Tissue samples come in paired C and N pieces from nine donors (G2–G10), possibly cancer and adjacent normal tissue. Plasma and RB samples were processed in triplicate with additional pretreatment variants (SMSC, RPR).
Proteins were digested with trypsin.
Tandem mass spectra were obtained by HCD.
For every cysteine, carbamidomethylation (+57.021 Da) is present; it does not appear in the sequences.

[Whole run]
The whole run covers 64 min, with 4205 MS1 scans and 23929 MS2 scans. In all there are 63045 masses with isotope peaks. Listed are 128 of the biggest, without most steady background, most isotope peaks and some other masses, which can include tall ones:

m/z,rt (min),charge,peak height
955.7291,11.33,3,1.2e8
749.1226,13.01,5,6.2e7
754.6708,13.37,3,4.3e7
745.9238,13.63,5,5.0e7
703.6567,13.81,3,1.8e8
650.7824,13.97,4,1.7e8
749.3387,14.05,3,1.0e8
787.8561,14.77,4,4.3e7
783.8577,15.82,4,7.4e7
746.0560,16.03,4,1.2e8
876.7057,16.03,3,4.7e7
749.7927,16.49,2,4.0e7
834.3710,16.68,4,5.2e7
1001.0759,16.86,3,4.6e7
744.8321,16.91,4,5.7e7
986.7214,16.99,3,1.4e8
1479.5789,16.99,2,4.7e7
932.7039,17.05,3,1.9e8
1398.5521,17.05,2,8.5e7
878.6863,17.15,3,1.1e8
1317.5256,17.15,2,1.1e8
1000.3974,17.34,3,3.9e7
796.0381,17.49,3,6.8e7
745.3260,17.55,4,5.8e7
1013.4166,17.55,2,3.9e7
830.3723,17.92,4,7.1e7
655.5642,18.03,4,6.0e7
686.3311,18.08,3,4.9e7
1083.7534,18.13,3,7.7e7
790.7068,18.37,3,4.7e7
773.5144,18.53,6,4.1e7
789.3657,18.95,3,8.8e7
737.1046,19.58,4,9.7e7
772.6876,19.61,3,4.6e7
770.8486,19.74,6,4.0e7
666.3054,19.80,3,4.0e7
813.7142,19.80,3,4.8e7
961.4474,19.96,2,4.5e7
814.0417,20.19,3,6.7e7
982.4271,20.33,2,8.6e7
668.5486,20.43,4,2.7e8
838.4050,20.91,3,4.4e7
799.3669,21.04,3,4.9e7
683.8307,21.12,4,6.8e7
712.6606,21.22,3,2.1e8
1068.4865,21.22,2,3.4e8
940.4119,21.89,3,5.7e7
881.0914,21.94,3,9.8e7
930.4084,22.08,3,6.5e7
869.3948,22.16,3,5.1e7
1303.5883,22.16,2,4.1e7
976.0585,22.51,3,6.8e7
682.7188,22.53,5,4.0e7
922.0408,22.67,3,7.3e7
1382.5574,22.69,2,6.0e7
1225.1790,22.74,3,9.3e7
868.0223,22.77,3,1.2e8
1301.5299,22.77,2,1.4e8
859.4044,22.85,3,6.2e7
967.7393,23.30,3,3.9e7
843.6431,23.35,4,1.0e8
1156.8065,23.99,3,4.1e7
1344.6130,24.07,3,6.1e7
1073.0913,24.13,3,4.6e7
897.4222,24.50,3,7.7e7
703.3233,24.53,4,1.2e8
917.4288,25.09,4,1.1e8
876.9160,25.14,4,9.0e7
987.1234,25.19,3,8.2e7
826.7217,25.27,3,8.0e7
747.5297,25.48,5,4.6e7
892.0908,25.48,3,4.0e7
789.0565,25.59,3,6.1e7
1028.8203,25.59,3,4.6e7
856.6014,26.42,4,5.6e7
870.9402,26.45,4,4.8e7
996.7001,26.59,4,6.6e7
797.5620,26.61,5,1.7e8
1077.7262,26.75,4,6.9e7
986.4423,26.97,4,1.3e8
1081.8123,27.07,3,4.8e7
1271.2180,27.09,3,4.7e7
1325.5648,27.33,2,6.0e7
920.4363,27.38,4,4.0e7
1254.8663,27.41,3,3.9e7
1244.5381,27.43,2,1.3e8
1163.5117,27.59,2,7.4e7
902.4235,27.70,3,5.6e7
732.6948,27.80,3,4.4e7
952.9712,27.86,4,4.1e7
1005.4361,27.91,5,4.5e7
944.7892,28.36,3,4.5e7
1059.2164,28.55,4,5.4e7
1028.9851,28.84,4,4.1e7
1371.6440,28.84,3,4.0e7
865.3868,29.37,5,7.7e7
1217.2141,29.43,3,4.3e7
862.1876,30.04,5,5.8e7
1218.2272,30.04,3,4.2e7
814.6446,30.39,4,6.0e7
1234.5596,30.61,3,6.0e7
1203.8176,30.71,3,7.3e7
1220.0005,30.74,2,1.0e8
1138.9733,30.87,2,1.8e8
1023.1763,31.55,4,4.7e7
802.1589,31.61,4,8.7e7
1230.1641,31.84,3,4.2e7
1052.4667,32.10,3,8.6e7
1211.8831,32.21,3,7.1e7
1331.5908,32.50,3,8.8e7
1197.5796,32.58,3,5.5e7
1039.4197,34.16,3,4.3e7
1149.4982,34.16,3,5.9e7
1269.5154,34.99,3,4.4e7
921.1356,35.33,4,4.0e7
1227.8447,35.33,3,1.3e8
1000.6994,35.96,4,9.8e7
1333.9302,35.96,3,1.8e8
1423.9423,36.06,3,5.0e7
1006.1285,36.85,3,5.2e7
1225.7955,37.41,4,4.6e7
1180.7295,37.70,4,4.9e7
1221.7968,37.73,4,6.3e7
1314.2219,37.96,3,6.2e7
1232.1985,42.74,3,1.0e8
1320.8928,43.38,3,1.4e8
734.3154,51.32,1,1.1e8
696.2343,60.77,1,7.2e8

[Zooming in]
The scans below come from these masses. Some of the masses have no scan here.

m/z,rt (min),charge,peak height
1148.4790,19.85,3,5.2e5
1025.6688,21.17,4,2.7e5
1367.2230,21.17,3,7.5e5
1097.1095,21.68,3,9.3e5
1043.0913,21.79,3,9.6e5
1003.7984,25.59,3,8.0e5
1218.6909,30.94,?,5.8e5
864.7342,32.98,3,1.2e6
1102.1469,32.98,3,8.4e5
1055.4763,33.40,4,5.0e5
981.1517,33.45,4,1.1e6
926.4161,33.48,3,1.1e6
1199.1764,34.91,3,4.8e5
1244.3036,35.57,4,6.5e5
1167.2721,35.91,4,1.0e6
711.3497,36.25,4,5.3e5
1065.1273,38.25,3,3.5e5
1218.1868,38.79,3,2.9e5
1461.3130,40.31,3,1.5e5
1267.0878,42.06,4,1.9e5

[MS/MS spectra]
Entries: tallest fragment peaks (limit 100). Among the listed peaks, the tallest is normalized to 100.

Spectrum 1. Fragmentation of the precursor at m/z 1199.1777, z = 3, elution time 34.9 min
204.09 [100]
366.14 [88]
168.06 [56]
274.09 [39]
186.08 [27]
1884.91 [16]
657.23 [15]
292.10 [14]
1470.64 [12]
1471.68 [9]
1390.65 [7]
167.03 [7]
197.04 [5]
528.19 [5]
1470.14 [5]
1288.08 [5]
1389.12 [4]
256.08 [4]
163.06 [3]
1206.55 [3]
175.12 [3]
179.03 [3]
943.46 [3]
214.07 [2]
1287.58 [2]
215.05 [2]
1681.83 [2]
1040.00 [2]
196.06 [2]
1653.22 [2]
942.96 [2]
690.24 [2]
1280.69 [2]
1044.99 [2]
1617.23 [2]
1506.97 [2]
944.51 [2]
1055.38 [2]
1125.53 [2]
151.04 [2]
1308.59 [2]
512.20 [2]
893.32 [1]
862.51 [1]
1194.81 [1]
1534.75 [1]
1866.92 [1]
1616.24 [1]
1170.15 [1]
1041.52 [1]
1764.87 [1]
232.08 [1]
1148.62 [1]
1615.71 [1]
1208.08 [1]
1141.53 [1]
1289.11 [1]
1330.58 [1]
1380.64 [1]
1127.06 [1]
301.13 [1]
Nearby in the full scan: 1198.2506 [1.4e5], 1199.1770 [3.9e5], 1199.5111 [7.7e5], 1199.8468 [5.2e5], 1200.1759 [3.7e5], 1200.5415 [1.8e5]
Candidate peptides:
#1 TANDTSTEAYNLLLR carrying about 1914 Da of N-glycan of unsettled composition (prob. 0.90)
Marked peaks: y1 at 175.12, y7 at 862.51, y11 at 1280.69, HexNAc-2H2O at 168.06, HexNAc-H2O at 186.08, HexNAc at 204.09, NeuAc-H2O at 274.09, NeuAc at 292.10, HexHexNAc at 366.14, Hex2HexNAc at 528.19, HexHexNAcNeuAc at 657.23, Y1^2 at 942.96, Y3^2 at 1125.53, Y4^2 at 1206.55, Y5^2 at 1287.58, Y0 at 1681.83, Y1 at 1884.91, Y1^2+i at 943.46, Y5^2+i at 1288.08

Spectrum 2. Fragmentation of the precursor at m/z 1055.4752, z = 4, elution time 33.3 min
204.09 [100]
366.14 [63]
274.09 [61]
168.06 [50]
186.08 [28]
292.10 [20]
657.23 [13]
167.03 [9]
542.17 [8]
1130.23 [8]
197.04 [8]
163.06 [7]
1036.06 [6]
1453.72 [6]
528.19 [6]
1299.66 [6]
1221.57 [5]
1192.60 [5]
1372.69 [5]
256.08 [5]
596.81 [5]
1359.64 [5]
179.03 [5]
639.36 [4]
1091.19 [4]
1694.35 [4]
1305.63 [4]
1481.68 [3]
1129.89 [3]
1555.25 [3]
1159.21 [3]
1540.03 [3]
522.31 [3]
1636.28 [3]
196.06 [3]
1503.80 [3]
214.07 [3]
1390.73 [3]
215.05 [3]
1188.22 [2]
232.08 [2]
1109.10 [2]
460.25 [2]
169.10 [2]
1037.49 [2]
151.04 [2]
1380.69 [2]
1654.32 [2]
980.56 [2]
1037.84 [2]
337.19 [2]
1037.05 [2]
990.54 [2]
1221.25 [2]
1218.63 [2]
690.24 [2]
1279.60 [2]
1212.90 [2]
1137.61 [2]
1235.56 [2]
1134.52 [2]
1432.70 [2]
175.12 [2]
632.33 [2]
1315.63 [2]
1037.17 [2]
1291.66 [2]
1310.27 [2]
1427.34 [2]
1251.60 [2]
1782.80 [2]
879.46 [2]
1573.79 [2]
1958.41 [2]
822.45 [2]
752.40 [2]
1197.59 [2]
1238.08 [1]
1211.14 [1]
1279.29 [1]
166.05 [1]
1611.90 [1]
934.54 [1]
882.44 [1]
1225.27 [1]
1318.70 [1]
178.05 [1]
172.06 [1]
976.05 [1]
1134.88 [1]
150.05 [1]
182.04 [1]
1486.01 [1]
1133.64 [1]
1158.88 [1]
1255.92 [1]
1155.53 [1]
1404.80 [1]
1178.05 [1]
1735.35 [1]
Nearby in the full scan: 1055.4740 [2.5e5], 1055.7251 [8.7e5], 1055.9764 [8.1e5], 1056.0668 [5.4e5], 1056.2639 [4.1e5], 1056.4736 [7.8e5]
Candidate peptides:
#1 VLHN[Glycan:HexNAc4Hex5Fuc1NeuAc2]GTLAELQGLPHIR (prob. 0.90)
Marked peaks: y1 at 175.12, y4 at 522.31, y10 at 1133.64, y13 at 1404.80, HexNAc-2H2O at 168.06, HexNAc-H2O at 186.08, HexNAc at 204.09, NeuAc-H2O at 274.09, NeuAc at 292.10, HexHexNAc at 366.14, Hex2HexNAc at 528.19, HexHexNAcNeuAc at 657.23, Y0^2 at 934.54, Y1^2 at 1036.06, Y1+Fuc^2 at 1109.10, Y2^2 at 1137.61, Y3^2 at 1218.63, Y4^2 at 1299.66, Y5^2 at 1380.69

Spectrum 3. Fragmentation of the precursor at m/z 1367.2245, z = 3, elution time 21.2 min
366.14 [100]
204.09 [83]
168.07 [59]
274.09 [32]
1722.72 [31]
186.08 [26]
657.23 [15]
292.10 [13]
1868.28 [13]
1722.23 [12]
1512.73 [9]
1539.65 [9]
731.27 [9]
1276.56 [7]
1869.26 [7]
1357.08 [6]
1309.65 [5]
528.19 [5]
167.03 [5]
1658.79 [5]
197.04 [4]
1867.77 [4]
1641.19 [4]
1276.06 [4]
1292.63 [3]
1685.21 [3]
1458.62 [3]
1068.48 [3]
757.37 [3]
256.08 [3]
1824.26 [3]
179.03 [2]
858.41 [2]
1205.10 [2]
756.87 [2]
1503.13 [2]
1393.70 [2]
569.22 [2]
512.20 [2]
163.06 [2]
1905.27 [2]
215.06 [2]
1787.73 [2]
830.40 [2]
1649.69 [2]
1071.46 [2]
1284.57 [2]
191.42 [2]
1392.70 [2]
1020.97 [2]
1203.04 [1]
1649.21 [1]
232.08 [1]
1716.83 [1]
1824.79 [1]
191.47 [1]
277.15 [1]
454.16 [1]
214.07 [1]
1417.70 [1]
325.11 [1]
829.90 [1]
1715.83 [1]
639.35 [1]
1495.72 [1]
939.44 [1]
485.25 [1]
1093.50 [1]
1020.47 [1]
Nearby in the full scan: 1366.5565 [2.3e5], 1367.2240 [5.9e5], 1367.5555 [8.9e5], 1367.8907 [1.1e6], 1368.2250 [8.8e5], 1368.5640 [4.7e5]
Candidate peptides:
#1 YLYLASN[Glycan:HexNAc6Hex7Fuc1NeuAc1]HSNK (prob. 0.90)
Marked peaks: y4 at 485.25, y7 at 757.37, b2 at 277.15, HexNAc-2H2O at 168.07, HexNAc-H2O at 186.08, HexNAc at 204.09, NeuAc-H2O at 274.09, NeuAc at 292.10, HexHexNAc at 366.14, HexHexNAcFuc at 512.20, Hex2HexNAc at 528.19, HexHexNAcNeuAc at 657.23, Y1^2 at 756.87, Y1+Fuc^2 at 829.90, Y2^2 at 858.41, Y3^2 at 939.44, Y4^2 at 1020.47, Y0 at 1309.65, Y1 at 1512.73, Y1+Fuc at 1658.79, Y2 at 1715.83, Y1+Fuc^2+i at 830.40, Y4^2+i at 1020.97, Y2+i at 1716.83

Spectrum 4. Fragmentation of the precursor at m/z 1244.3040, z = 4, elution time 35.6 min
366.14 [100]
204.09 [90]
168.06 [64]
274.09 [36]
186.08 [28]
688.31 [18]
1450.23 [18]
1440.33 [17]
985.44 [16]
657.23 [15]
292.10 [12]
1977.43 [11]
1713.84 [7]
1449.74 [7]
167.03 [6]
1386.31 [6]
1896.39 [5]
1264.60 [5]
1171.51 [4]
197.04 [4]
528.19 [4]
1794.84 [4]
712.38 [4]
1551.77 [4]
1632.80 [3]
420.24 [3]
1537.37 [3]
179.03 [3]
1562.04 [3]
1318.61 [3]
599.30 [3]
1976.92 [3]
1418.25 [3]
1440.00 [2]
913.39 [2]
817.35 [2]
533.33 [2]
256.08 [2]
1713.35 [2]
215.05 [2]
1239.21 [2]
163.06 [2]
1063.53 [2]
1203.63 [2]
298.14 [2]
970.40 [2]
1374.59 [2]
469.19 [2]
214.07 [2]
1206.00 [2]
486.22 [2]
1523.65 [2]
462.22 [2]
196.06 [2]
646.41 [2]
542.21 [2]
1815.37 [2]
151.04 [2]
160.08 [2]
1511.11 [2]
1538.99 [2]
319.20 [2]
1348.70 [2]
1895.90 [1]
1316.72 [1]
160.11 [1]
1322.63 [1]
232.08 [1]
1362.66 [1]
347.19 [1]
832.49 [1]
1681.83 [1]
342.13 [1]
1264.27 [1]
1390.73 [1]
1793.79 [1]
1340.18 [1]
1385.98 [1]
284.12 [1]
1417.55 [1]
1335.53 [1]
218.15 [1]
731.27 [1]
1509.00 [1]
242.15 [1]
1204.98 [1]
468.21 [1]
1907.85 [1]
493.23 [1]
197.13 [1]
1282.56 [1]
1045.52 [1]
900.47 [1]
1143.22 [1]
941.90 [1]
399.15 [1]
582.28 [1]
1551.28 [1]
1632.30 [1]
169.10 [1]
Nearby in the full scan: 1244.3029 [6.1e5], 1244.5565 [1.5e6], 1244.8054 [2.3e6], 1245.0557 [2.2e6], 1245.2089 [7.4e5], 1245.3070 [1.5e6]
Candidate peptides:
#1 M[Oxidation]VSHHN[Glycan:HexNAc5Hex6NeuAc1]LTTGATLINEQWLLTTAK (prob. 0.90)
Marked peaks: y2 at 218.15, y3 at 319.20, y4 at 420.24, y5 at 533.33, y6 at 646.41, y7 at 832.49, y10 at 1203.63, y11 at 1316.72, HexNAc-2H2O at 168.06, HexNAc-H2O at 186.08, HexNAc at 204.09, NeuAc-H2O at 274.09, NeuAc at 292.10, HexHexNAc at 366.14, Hex2HexNAc at 528.19, HexHexNAcNeuAc at 657.23, Y1^2 at 1449.74, Y2^2 at 1551.28, Y3^2 at 1632.30, Y1^2+i at 1450.23, Y2^2+i at 1551.77, Y3^2+i at 1632.80

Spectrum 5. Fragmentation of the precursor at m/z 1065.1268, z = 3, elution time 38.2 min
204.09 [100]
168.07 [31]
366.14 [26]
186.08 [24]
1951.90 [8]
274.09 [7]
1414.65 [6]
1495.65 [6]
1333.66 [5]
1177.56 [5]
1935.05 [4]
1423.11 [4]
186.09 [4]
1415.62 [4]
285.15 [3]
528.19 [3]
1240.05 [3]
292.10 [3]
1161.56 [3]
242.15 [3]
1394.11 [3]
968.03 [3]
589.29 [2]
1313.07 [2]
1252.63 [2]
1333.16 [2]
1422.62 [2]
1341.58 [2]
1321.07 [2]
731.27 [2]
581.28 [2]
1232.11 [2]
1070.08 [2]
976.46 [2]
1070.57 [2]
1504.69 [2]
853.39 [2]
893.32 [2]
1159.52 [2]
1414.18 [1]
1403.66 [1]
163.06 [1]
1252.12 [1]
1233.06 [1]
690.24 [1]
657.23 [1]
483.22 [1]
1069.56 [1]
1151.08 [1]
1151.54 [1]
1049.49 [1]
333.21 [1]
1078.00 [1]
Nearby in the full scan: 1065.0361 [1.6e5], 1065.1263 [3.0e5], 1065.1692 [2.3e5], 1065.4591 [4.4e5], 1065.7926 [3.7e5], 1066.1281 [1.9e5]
Candidate peptides: unknown

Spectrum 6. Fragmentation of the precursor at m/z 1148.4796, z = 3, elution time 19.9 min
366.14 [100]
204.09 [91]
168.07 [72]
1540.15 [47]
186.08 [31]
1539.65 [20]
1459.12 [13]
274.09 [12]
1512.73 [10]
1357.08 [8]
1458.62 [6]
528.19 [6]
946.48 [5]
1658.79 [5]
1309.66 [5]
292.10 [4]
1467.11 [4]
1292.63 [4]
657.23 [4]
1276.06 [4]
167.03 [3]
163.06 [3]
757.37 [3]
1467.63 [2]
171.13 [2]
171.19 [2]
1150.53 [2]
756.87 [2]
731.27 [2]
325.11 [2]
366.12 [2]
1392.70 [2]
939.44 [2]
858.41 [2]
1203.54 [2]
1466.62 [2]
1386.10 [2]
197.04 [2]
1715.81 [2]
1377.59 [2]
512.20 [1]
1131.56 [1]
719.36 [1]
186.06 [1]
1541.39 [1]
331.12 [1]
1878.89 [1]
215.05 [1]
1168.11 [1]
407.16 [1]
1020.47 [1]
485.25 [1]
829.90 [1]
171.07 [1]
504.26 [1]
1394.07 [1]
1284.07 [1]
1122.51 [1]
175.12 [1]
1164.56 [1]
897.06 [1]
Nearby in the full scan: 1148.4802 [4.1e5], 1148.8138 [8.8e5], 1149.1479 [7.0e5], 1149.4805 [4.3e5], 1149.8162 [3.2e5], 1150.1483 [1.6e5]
Candidate peptides:
#1 YLYLASNHSNK with an N-glycan of about 2134 Da, composition not settled (prob. 0.90)
Marked peaks: y4 at 485.25, y7 at 757.37, HexNAc-2H2O at 168.07, HexNAc-H2O at 186.08, HexNAc at 204.09, HexHexNAc at 366.14, HexHexNAcFuc at 512.20, Hex2HexNAc at 528.19, Y1^2 at 756.87, Y1+Fuc^2 at 829.90, Y2^2 at 858.41, Y3^2 at 939.44, Y4^2 at 1020.47, Y0 at 1309.66, Y1 at 1512.73, Y1+Fuc at 1658.79, Y2 at 1715.81

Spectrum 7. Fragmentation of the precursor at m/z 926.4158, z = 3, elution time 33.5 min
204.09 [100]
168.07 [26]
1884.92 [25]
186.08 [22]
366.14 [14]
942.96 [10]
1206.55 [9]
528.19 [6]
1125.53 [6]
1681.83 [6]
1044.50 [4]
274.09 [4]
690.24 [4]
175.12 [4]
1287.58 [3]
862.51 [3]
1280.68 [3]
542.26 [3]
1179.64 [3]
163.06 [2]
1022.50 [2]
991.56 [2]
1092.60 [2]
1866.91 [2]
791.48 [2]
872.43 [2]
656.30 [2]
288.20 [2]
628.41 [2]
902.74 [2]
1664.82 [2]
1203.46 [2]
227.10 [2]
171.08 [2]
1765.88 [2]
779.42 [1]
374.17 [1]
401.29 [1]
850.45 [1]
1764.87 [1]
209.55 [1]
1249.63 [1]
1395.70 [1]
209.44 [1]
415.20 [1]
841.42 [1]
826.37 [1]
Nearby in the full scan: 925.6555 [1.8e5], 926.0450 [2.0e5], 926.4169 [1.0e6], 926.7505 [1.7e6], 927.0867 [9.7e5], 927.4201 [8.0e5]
Candidate peptides:
#1 TAN[Glycan:HexNAc3Hex3]DTSTEAYNLLLR (prob. 0.90)
Marked peaks: y1 at 175.12, y2 at 288.20, y3 at 401.29, y5 at 628.41, y6 at 791.48, y7 at 862.51, y8 at 991.56, y9 at 1092.60, y10 at 1179.64, y11 at 1280.68, HexNAc-2H2O at 168.07, HexNAc-H2O at 186.08, HexNAc at 204.09, HexHexNAc at 366.14, Hex2HexNAc at 528.19, Y0^2 at 841.42, Y1^2 at 942.96, Y2^2 at 1044.50, Y3^2 at 1125.53, Y4^2 at 1206.55, Y5^2 at 1287.58, Y0 at 1681.83, Y1 at 1884.92

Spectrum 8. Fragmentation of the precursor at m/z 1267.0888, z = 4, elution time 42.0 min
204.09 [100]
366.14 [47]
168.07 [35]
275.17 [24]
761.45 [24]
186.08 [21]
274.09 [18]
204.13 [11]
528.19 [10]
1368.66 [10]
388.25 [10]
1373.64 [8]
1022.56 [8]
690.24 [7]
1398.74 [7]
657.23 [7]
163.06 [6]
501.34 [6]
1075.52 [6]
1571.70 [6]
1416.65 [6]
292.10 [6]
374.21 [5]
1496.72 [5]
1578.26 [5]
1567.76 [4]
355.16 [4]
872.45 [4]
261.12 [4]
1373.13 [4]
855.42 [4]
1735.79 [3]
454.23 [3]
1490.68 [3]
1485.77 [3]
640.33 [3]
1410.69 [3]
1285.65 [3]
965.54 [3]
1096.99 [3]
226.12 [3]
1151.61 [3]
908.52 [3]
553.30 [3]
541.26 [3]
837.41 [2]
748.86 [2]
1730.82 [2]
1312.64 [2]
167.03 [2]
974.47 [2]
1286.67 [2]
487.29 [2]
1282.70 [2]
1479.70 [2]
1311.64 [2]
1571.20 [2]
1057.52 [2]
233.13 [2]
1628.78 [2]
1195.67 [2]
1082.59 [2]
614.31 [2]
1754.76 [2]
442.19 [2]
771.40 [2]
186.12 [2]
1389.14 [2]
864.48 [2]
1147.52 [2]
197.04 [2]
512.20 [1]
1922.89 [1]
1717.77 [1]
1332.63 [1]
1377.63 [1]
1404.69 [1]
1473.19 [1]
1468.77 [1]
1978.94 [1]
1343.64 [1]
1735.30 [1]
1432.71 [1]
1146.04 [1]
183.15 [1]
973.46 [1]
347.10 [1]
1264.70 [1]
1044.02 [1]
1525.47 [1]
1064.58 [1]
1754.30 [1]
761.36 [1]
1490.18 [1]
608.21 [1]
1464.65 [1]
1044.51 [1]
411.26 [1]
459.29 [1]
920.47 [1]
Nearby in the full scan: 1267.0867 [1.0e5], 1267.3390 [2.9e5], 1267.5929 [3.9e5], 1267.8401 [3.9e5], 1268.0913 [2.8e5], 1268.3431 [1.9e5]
Candidate peptides: not identified

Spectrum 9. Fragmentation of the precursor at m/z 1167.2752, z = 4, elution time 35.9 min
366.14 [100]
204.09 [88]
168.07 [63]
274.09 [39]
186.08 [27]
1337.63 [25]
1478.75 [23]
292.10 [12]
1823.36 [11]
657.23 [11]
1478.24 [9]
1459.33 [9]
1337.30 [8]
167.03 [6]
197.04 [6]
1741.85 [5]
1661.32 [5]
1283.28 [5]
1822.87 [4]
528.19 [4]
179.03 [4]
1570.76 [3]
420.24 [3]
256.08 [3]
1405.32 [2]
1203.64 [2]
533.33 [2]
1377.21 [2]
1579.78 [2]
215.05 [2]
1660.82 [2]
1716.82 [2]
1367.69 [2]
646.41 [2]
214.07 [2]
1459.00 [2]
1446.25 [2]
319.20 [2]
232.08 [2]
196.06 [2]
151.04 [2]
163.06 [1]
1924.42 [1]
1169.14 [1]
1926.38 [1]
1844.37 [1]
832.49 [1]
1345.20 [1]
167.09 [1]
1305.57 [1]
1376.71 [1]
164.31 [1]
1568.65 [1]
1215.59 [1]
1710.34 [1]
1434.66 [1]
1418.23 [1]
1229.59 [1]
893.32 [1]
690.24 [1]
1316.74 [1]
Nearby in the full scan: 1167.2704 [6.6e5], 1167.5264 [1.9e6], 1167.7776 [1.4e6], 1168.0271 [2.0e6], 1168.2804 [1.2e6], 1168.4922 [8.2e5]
Candidate peptides: none found

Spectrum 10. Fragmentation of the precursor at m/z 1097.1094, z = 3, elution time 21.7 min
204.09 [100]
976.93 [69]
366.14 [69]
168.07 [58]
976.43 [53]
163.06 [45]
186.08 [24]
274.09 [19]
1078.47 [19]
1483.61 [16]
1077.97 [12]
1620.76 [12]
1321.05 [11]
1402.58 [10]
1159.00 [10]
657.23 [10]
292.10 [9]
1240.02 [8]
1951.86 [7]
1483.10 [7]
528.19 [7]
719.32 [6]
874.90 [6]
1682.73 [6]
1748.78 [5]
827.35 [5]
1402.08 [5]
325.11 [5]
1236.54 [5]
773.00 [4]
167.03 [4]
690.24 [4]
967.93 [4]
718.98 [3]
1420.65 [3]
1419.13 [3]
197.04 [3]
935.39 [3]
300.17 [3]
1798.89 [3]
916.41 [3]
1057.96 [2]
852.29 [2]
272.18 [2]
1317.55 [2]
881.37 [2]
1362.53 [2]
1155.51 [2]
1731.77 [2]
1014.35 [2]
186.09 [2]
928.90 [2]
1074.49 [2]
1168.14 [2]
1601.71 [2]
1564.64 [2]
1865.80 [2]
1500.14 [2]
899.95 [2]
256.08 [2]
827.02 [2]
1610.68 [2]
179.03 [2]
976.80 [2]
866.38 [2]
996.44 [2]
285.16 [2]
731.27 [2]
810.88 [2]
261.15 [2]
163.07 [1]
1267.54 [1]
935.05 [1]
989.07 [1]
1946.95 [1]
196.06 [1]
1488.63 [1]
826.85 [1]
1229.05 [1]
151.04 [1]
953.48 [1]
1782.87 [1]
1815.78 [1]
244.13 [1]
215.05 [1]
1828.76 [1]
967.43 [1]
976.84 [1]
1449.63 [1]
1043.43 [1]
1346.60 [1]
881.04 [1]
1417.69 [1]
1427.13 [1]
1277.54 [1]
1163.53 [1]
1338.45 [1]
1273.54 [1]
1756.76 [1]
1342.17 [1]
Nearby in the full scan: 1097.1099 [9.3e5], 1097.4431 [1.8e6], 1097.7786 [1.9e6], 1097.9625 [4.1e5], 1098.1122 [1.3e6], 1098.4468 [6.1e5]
Candidate peptides:
#1 LWSSLQTHCCSQNK with an N-glycan of about 1541 Da, composition not settled (prob. 0.90)
Marked peaks: y2 at 261.15, y12 at 1449.63, b2 at 300.17, b8 at 953.48, b10 at 1273.54, b12 at 1488.63, y2-NH3 at 244.13, a2 at 272.18, HexNAc-2H2O at 168.07, HexNAc-H2O at 186.08, HexNAc at 204.09, HexHexNAc at 366.14, Hex2HexNAc at 528.19, Y2^3 at 718.98, Y3^3 at 773.00, Y4^3 at 827.02, Y0^2 at 874.90, Y5^3 at 881.04, Y1^2 at 976.43, Y2^2 at 1077.97, Y3^2 at 1159.00, Y4^2 at 1240.02, Y5^2 at 1321.05, Y0 at 1748.78, Y1 at 1951.86, Y2^3+i at 719.32, Y4^3+i at 827.35, Y5^3+i at 881.37, Y1^2+i at 976.93, Y2^2+i at 1078.47

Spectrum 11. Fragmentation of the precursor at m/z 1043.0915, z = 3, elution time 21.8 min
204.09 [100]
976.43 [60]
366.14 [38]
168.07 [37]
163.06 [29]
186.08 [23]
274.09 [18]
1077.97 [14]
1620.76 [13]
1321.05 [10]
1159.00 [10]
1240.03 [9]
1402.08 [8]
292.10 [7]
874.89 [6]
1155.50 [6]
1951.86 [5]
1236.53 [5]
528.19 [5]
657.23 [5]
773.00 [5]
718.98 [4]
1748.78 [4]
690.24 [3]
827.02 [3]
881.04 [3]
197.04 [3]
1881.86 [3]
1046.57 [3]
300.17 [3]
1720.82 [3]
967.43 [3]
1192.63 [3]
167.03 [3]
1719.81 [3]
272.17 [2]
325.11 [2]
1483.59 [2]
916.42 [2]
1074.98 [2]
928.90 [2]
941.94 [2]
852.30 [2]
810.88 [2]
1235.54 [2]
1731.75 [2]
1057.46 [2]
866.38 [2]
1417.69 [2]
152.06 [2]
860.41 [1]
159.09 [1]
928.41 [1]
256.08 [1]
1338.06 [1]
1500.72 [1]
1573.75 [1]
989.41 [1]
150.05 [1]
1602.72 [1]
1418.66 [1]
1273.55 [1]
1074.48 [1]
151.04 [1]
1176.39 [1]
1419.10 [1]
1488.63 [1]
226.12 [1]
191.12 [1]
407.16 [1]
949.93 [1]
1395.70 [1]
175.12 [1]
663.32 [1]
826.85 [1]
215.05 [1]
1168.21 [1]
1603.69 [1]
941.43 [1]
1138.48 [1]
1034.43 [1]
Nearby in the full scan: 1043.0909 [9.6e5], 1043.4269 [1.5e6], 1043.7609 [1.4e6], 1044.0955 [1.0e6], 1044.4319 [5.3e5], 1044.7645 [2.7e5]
Candidate peptides:
#1 LWSSLQTHCCSQNK plus an N-glycan near 1378 Da; its composition is open (prob. 0.90)
Marked peaks: y8 at 1034.43, b2 at 300.17, b10 at 1273.55, b12 at 1488.63, a2 at 272.17, HexNAc-2H2O at 168.07, HexNAc-H2O at 186.08, HexNAc at 204.09, HexHexNAc at 366.14, Hex2HexNAc at 528.19, Y2^3 at 718.98, Y3^3 at 773.00, Y4^3 at 827.02, Y0^2 at 874.89, Y5^3 at 881.04, Y1^2 at 976.43, Y2^2 at 1077.97, Y3^2 at 1159.00, Y4^2 at 1240.03, Y5^2 at 1321.05, Y0 at 1748.78, Y1 at 1951.86, imm(W) at 159.09

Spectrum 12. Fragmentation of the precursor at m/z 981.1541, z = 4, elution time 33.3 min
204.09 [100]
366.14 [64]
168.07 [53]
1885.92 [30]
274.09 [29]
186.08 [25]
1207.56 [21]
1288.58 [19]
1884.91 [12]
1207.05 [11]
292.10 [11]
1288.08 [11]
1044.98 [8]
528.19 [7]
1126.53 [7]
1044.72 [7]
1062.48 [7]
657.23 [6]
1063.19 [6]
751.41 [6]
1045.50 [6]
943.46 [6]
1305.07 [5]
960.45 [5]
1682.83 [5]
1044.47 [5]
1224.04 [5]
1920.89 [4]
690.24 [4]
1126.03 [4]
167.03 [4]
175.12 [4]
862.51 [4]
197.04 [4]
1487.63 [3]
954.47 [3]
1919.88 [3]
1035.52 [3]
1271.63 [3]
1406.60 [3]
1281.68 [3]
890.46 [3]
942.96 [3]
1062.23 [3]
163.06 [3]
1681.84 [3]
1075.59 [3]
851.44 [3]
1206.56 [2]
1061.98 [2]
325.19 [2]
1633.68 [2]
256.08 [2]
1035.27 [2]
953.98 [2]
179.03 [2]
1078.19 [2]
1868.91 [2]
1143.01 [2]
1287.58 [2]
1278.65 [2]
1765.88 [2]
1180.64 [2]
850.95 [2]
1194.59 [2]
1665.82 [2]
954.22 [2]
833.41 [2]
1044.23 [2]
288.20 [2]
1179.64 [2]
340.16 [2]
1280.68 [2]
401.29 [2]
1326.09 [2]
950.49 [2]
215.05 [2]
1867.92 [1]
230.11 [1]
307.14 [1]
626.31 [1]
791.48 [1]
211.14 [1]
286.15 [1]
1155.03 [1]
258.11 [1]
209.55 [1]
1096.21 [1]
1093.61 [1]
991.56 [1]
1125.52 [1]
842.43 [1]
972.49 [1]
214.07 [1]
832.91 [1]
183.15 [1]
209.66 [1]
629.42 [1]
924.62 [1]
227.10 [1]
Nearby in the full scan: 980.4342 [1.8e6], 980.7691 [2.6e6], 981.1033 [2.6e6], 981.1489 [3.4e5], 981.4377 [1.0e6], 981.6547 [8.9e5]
Candidate peptides:
#1 TANDTSTEAYNLLLR with an N-glycan of about 2238 Da, composition not settled, taking the precursor as the M+2 isotope peak (prob. 0.90)
Marked peaks: y1 at 175.12, y2 at 288.20, y3 at 401.29, y6 at 791.48, y7 at 862.51, y8 at 991.56, y10 at 1179.64, y11 at 1280.68, HexNAc-2H2O at 168.07, HexNAc-H2O at 186.08, HexNAc at 204.09, NeuAc-H2O at 274.09, NeuAc at 292.10, HexHexNAc at 366.14, Hex2HexNAc at 528.19, HexHexNAcNeuAc at 657.23, Y1^2 at 942.96, Y3^2 at 1125.52, Y4^2 at 1206.56, Y5^2 at 1287.58, Y0 at 1681.84, Y1 at 1884.91, Y1^2+i at 943.46, y10+i at 1180.64

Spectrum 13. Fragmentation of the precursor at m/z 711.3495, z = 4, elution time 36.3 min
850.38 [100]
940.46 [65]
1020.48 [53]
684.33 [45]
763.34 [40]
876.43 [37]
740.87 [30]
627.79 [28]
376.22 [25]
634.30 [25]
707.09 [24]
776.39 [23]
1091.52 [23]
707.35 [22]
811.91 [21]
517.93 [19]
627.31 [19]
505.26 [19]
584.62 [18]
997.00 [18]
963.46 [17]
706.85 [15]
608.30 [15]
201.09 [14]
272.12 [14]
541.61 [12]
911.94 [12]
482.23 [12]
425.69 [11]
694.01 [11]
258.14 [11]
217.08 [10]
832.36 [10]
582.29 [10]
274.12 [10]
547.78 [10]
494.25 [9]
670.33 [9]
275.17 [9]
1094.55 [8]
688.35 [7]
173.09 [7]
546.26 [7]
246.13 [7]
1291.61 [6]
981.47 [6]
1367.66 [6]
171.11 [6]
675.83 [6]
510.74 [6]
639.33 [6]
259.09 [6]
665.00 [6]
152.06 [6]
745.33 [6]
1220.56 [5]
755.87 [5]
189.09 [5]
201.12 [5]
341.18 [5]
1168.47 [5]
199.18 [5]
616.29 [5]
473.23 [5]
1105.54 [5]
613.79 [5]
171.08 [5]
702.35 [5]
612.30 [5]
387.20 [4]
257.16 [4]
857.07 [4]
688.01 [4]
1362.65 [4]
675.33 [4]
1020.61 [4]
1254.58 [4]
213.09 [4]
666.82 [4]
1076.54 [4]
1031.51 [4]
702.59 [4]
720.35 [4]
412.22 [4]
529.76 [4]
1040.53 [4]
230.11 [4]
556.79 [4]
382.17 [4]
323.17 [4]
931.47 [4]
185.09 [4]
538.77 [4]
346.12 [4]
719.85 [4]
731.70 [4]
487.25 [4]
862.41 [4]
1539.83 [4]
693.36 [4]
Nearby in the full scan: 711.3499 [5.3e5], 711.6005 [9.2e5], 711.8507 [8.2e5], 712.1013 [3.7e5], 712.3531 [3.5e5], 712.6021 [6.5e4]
Candidate peptides:
#1 VDKHPDSTTLCLIAAEAGLSEEETQK (prob. 0.99)
Marked peaks: y2 at 275.17, y3 at 376.22, y4 at 505.26, y5 at 634.30, y6 at 763.34, y6^2 at 382.17, y7 at 850.38, y7^2 at 425.69, y8 at 963.46, y8^2 at 482.23, y9 at 1020.48, y9^2 at 510.74, y10 at 1091.52, y10^2 at 546.26, y11 at 1220.56, y13 at 1362.65, y17^2 at 931.47, b9 at 981.47, b10 at 1094.55, b10^2 at 547.78, b11 at 1254.58, b11^2 at 627.79, b12 at 1367.66, b12^2 at 684.33, b13^2 at 740.87, b13^3 at 494.25, b14^2 at 776.39, b14^3 at 517.93, b15^2 at 811.91, b15^3 at 541.61, b16^2 at 876.43, b16^3 at 584.62, b17^2 at 911.94, b17^3 at 608.30, b18^2 at 940.46, b18^3 at 627.31, b19^2 at 997.00, b19^3 at 665.00, b20^3 at 694.01, y2-H2O at 257.16, y2-NH3 at 258.14, y4-H2O at 487.25, y5-H2O at 616.29, y6-H2O at 745.33, y7-H2O at 832.36, y8-H2O^2 at 473.23, b8-H2O at 862.41, b10-H2O at 1076.54, b10-H2O^2 at 538.77, b12-H2O^2 at 675.33, b20-H2O^2 at 1031.51, p-H2O^4 at 706.85, p-NH3^4 at 707.09, internal ST-H2O at 171.08, internal GL at 171.11, internal AE-CO at 173.09, internal PD-CO at 185.09, internal ST at 189.09, internal AE at 201.09, internal LS at 201.12, internal PD at 213.09, internal SE at 217.08, internal TQ at 230.11, internal LC-CO at 246.13, internal EE at 259.09, internal AAE at 272.12, internal LC at 274.12, internal SEE at 346.12, internal LCL at 387.20, b12-H2O^2+i at 675.83, p-NH3^4+i at 707.35

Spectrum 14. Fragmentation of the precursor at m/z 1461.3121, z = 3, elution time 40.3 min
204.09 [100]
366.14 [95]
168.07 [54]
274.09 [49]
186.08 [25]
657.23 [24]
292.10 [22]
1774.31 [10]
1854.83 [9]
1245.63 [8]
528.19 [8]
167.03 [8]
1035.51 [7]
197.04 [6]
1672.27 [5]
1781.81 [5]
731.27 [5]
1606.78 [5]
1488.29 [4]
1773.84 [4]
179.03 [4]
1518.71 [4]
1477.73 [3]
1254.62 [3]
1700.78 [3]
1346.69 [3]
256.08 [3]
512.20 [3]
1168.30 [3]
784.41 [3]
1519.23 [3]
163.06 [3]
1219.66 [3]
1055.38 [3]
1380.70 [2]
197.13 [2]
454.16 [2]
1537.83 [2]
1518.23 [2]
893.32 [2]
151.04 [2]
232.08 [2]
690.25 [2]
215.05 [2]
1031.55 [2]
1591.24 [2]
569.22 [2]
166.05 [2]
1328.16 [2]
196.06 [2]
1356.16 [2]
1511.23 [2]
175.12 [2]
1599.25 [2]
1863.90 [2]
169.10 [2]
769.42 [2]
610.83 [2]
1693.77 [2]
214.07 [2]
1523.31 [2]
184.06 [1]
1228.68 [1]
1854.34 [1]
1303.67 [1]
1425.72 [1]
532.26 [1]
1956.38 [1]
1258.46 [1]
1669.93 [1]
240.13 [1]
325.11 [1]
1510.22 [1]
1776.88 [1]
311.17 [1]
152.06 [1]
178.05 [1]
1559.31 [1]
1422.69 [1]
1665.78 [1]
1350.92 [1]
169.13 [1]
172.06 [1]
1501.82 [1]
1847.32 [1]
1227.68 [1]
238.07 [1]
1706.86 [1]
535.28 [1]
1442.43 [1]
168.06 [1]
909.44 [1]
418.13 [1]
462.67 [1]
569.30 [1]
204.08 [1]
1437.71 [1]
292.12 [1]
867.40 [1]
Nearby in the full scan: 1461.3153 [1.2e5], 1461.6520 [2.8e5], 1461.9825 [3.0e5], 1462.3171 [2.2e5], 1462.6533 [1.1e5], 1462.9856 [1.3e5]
Candidate peptides:
#1 ITNISAVEMTPLPTCLQFNR with an N-glycan of about 2077 Da, composition not settled (prob. 0.90)
Marked peaks: y1 at 175.12, y8 at 1035.51, y10 at 1245.63, y11 at 1346.69, y12 at 1477.73, y13 at 1606.78, y15 at 1776.88, y16 at 1863.90, b2-H2O at 197.13, b3-H2O at 311.17, HexNAc-2H2O at 168.07, HexNAc-H2O at 186.08, HexNAc at 204.09, HexHexNAc at 366.14, HexHexNAcFuc at 512.20, Hex2HexNAc at 528.19, Y1^2 at 1254.62, Y2^2 at 1356.16, Y4^2 at 1518.23, Y5^2 at 1599.25

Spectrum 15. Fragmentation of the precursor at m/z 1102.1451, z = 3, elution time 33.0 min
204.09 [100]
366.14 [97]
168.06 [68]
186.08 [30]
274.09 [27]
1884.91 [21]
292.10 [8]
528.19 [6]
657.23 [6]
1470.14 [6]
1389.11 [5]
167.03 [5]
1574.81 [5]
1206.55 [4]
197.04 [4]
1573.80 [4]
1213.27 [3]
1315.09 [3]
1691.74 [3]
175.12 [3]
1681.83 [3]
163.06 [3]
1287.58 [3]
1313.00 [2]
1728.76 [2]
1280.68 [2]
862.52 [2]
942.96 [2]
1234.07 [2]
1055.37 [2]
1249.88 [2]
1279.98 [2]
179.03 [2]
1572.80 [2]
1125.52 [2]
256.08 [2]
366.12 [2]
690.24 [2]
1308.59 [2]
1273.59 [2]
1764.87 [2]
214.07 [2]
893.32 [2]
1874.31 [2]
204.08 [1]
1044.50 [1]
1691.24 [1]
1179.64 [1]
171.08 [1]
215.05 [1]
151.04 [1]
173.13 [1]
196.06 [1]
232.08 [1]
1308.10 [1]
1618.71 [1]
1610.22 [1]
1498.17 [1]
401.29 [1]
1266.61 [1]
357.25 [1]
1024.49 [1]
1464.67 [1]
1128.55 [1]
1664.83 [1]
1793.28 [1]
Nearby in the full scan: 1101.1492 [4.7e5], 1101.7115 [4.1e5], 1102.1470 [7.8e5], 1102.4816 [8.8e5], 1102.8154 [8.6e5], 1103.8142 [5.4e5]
Candidate peptides:
#1 TANDTSTEAYNLLLR with an N-glycan of about 1623 Da, composition not settled (prob. 0.90)
Marked peaks: y1 at 175.12, y3 at 401.29, y7 at 862.52, y10 at 1179.64, y11 at 1280.68, HexNAc-2H2O at 168.06, HexNAc-H2O at 186.08, HexNAc at 204.09, HexHexNAc at 366.14, Hex2HexNAc at 528.19, Y1^2 at 942.96, Y2^2 at 1044.50, Y3^2 at 1125.52, Y4^2 at 1206.55, Y5^2 at 1287.58, Y0 at 1681.83, Y1 at 1884.91

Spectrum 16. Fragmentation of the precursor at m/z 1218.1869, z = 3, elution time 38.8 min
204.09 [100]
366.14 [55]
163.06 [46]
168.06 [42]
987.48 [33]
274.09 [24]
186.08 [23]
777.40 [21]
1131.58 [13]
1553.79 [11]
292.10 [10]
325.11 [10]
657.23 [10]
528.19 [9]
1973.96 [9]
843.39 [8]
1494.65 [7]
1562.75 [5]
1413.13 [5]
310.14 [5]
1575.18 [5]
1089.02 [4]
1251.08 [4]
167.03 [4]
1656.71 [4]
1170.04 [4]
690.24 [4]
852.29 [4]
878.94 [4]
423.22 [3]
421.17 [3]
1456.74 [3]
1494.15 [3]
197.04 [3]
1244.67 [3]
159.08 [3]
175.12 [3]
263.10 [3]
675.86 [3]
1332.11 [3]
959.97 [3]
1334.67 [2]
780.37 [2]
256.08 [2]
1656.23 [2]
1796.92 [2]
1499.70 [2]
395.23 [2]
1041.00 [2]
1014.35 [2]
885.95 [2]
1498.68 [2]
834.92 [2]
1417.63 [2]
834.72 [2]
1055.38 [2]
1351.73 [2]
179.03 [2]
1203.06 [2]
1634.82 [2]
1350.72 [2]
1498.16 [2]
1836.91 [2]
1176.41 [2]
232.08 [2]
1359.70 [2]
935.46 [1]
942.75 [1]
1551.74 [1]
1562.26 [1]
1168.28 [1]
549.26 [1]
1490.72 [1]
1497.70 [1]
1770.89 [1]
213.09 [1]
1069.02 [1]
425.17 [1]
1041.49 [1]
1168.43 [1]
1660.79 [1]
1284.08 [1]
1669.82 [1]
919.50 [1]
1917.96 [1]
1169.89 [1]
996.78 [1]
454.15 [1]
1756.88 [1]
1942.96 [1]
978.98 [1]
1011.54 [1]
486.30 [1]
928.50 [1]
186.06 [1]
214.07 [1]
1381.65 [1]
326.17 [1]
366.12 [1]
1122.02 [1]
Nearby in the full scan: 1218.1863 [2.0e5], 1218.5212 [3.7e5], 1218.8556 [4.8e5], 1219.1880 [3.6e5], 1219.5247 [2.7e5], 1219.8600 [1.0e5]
Candidate peptides:
#1 SAFDPPDIPVCLLGNR plus an N-glycan near 1882 Da; its composition is open (prob. 0.90)
Marked peaks: y1 at 175.12, y8 at 928.50, y12 at 1350.72, y12^2 at 675.86, b2 at 159.08, b4 at 421.17, b8 at 843.39, HexNAc-2H2O at 168.06, HexNAc-H2O at 186.08, HexNAc at 204.09, NeuAc-H2O at 274.09, NeuAc at 292.10, HexHexNAc at 366.14, Hex2HexNAc at 528.19, HexHexNAcNeuAc at 657.23, Y3^3 at 780.37, Y0^2 at 885.95, Y1^2 at 987.48, Y2^2 at 1089.02, Y3^2 at 1170.04, Y4^2 at 1251.08, Y5^2 at 1332.11, Y0 at 1770.89, Y1 at 1973.96, internal DP at 213.09, internal FD at 263.10, internal DPP at 310.14, internal PDI at 326.17, internal PPDI at 423.22, internal DPPD at 425.17, y12+i at 1351.73

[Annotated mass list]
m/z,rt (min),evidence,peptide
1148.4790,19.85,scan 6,YLYLASNHSNK carrying about 2134 Da of N-glycan of unsettled composition
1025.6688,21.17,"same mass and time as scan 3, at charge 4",YLYLASN[Glycan:HexNAc6Hex7Fuc1NeuAc1]HSNK
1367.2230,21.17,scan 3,YLYLASN[Glycan:HexNAc6Hex7Fuc1NeuAc1]HSNK
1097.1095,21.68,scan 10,LWSSLQTHCCSQNK plus an N-glycan near 1541 Da; its composition is open
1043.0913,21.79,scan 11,LWSSLQTHCCSQNK plus an N-glycan near 1378 Da; its composition is open
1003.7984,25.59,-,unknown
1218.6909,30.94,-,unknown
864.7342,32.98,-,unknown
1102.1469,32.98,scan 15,TANDTSTEAYNLLLR carrying about 1623 Da of N-glycan of unsettled composition
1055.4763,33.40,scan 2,VLHN[Glycan:HexNAc4Hex5Fuc1NeuAc2]GTLAELQGLPHIR
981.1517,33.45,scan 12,"TANDTSTEAYNLLLR with an N-glycan of about 2238 Da, composition not settled, taking the precursor as the M+2 isotope peak"
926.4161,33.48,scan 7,TAN[Glycan:HexNAc3Hex3]DTSTEAYNLLLR
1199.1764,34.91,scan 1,"TANDTSTEAYNLLLR with an N-glycan of about 1914 Da, composition not settled"
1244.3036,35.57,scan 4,M[Oxidation]VSHHN[Glycan:HexNAc5Hex6NeuAc1]LTTGATLINEQWLLTTAK
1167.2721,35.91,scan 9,unknown
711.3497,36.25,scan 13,VDKHPDSTTLCLIAAEAGLSEEETQK
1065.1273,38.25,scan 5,unknown
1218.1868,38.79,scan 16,SAFDPPDIPVCLLGNR carrying about 1882 Da of N-glycan of unsettled composition
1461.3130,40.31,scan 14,ITNISAVEMTPLPTCLQFNR carrying about 2077 Da of N-glycan of unsettled composition
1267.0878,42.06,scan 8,unknown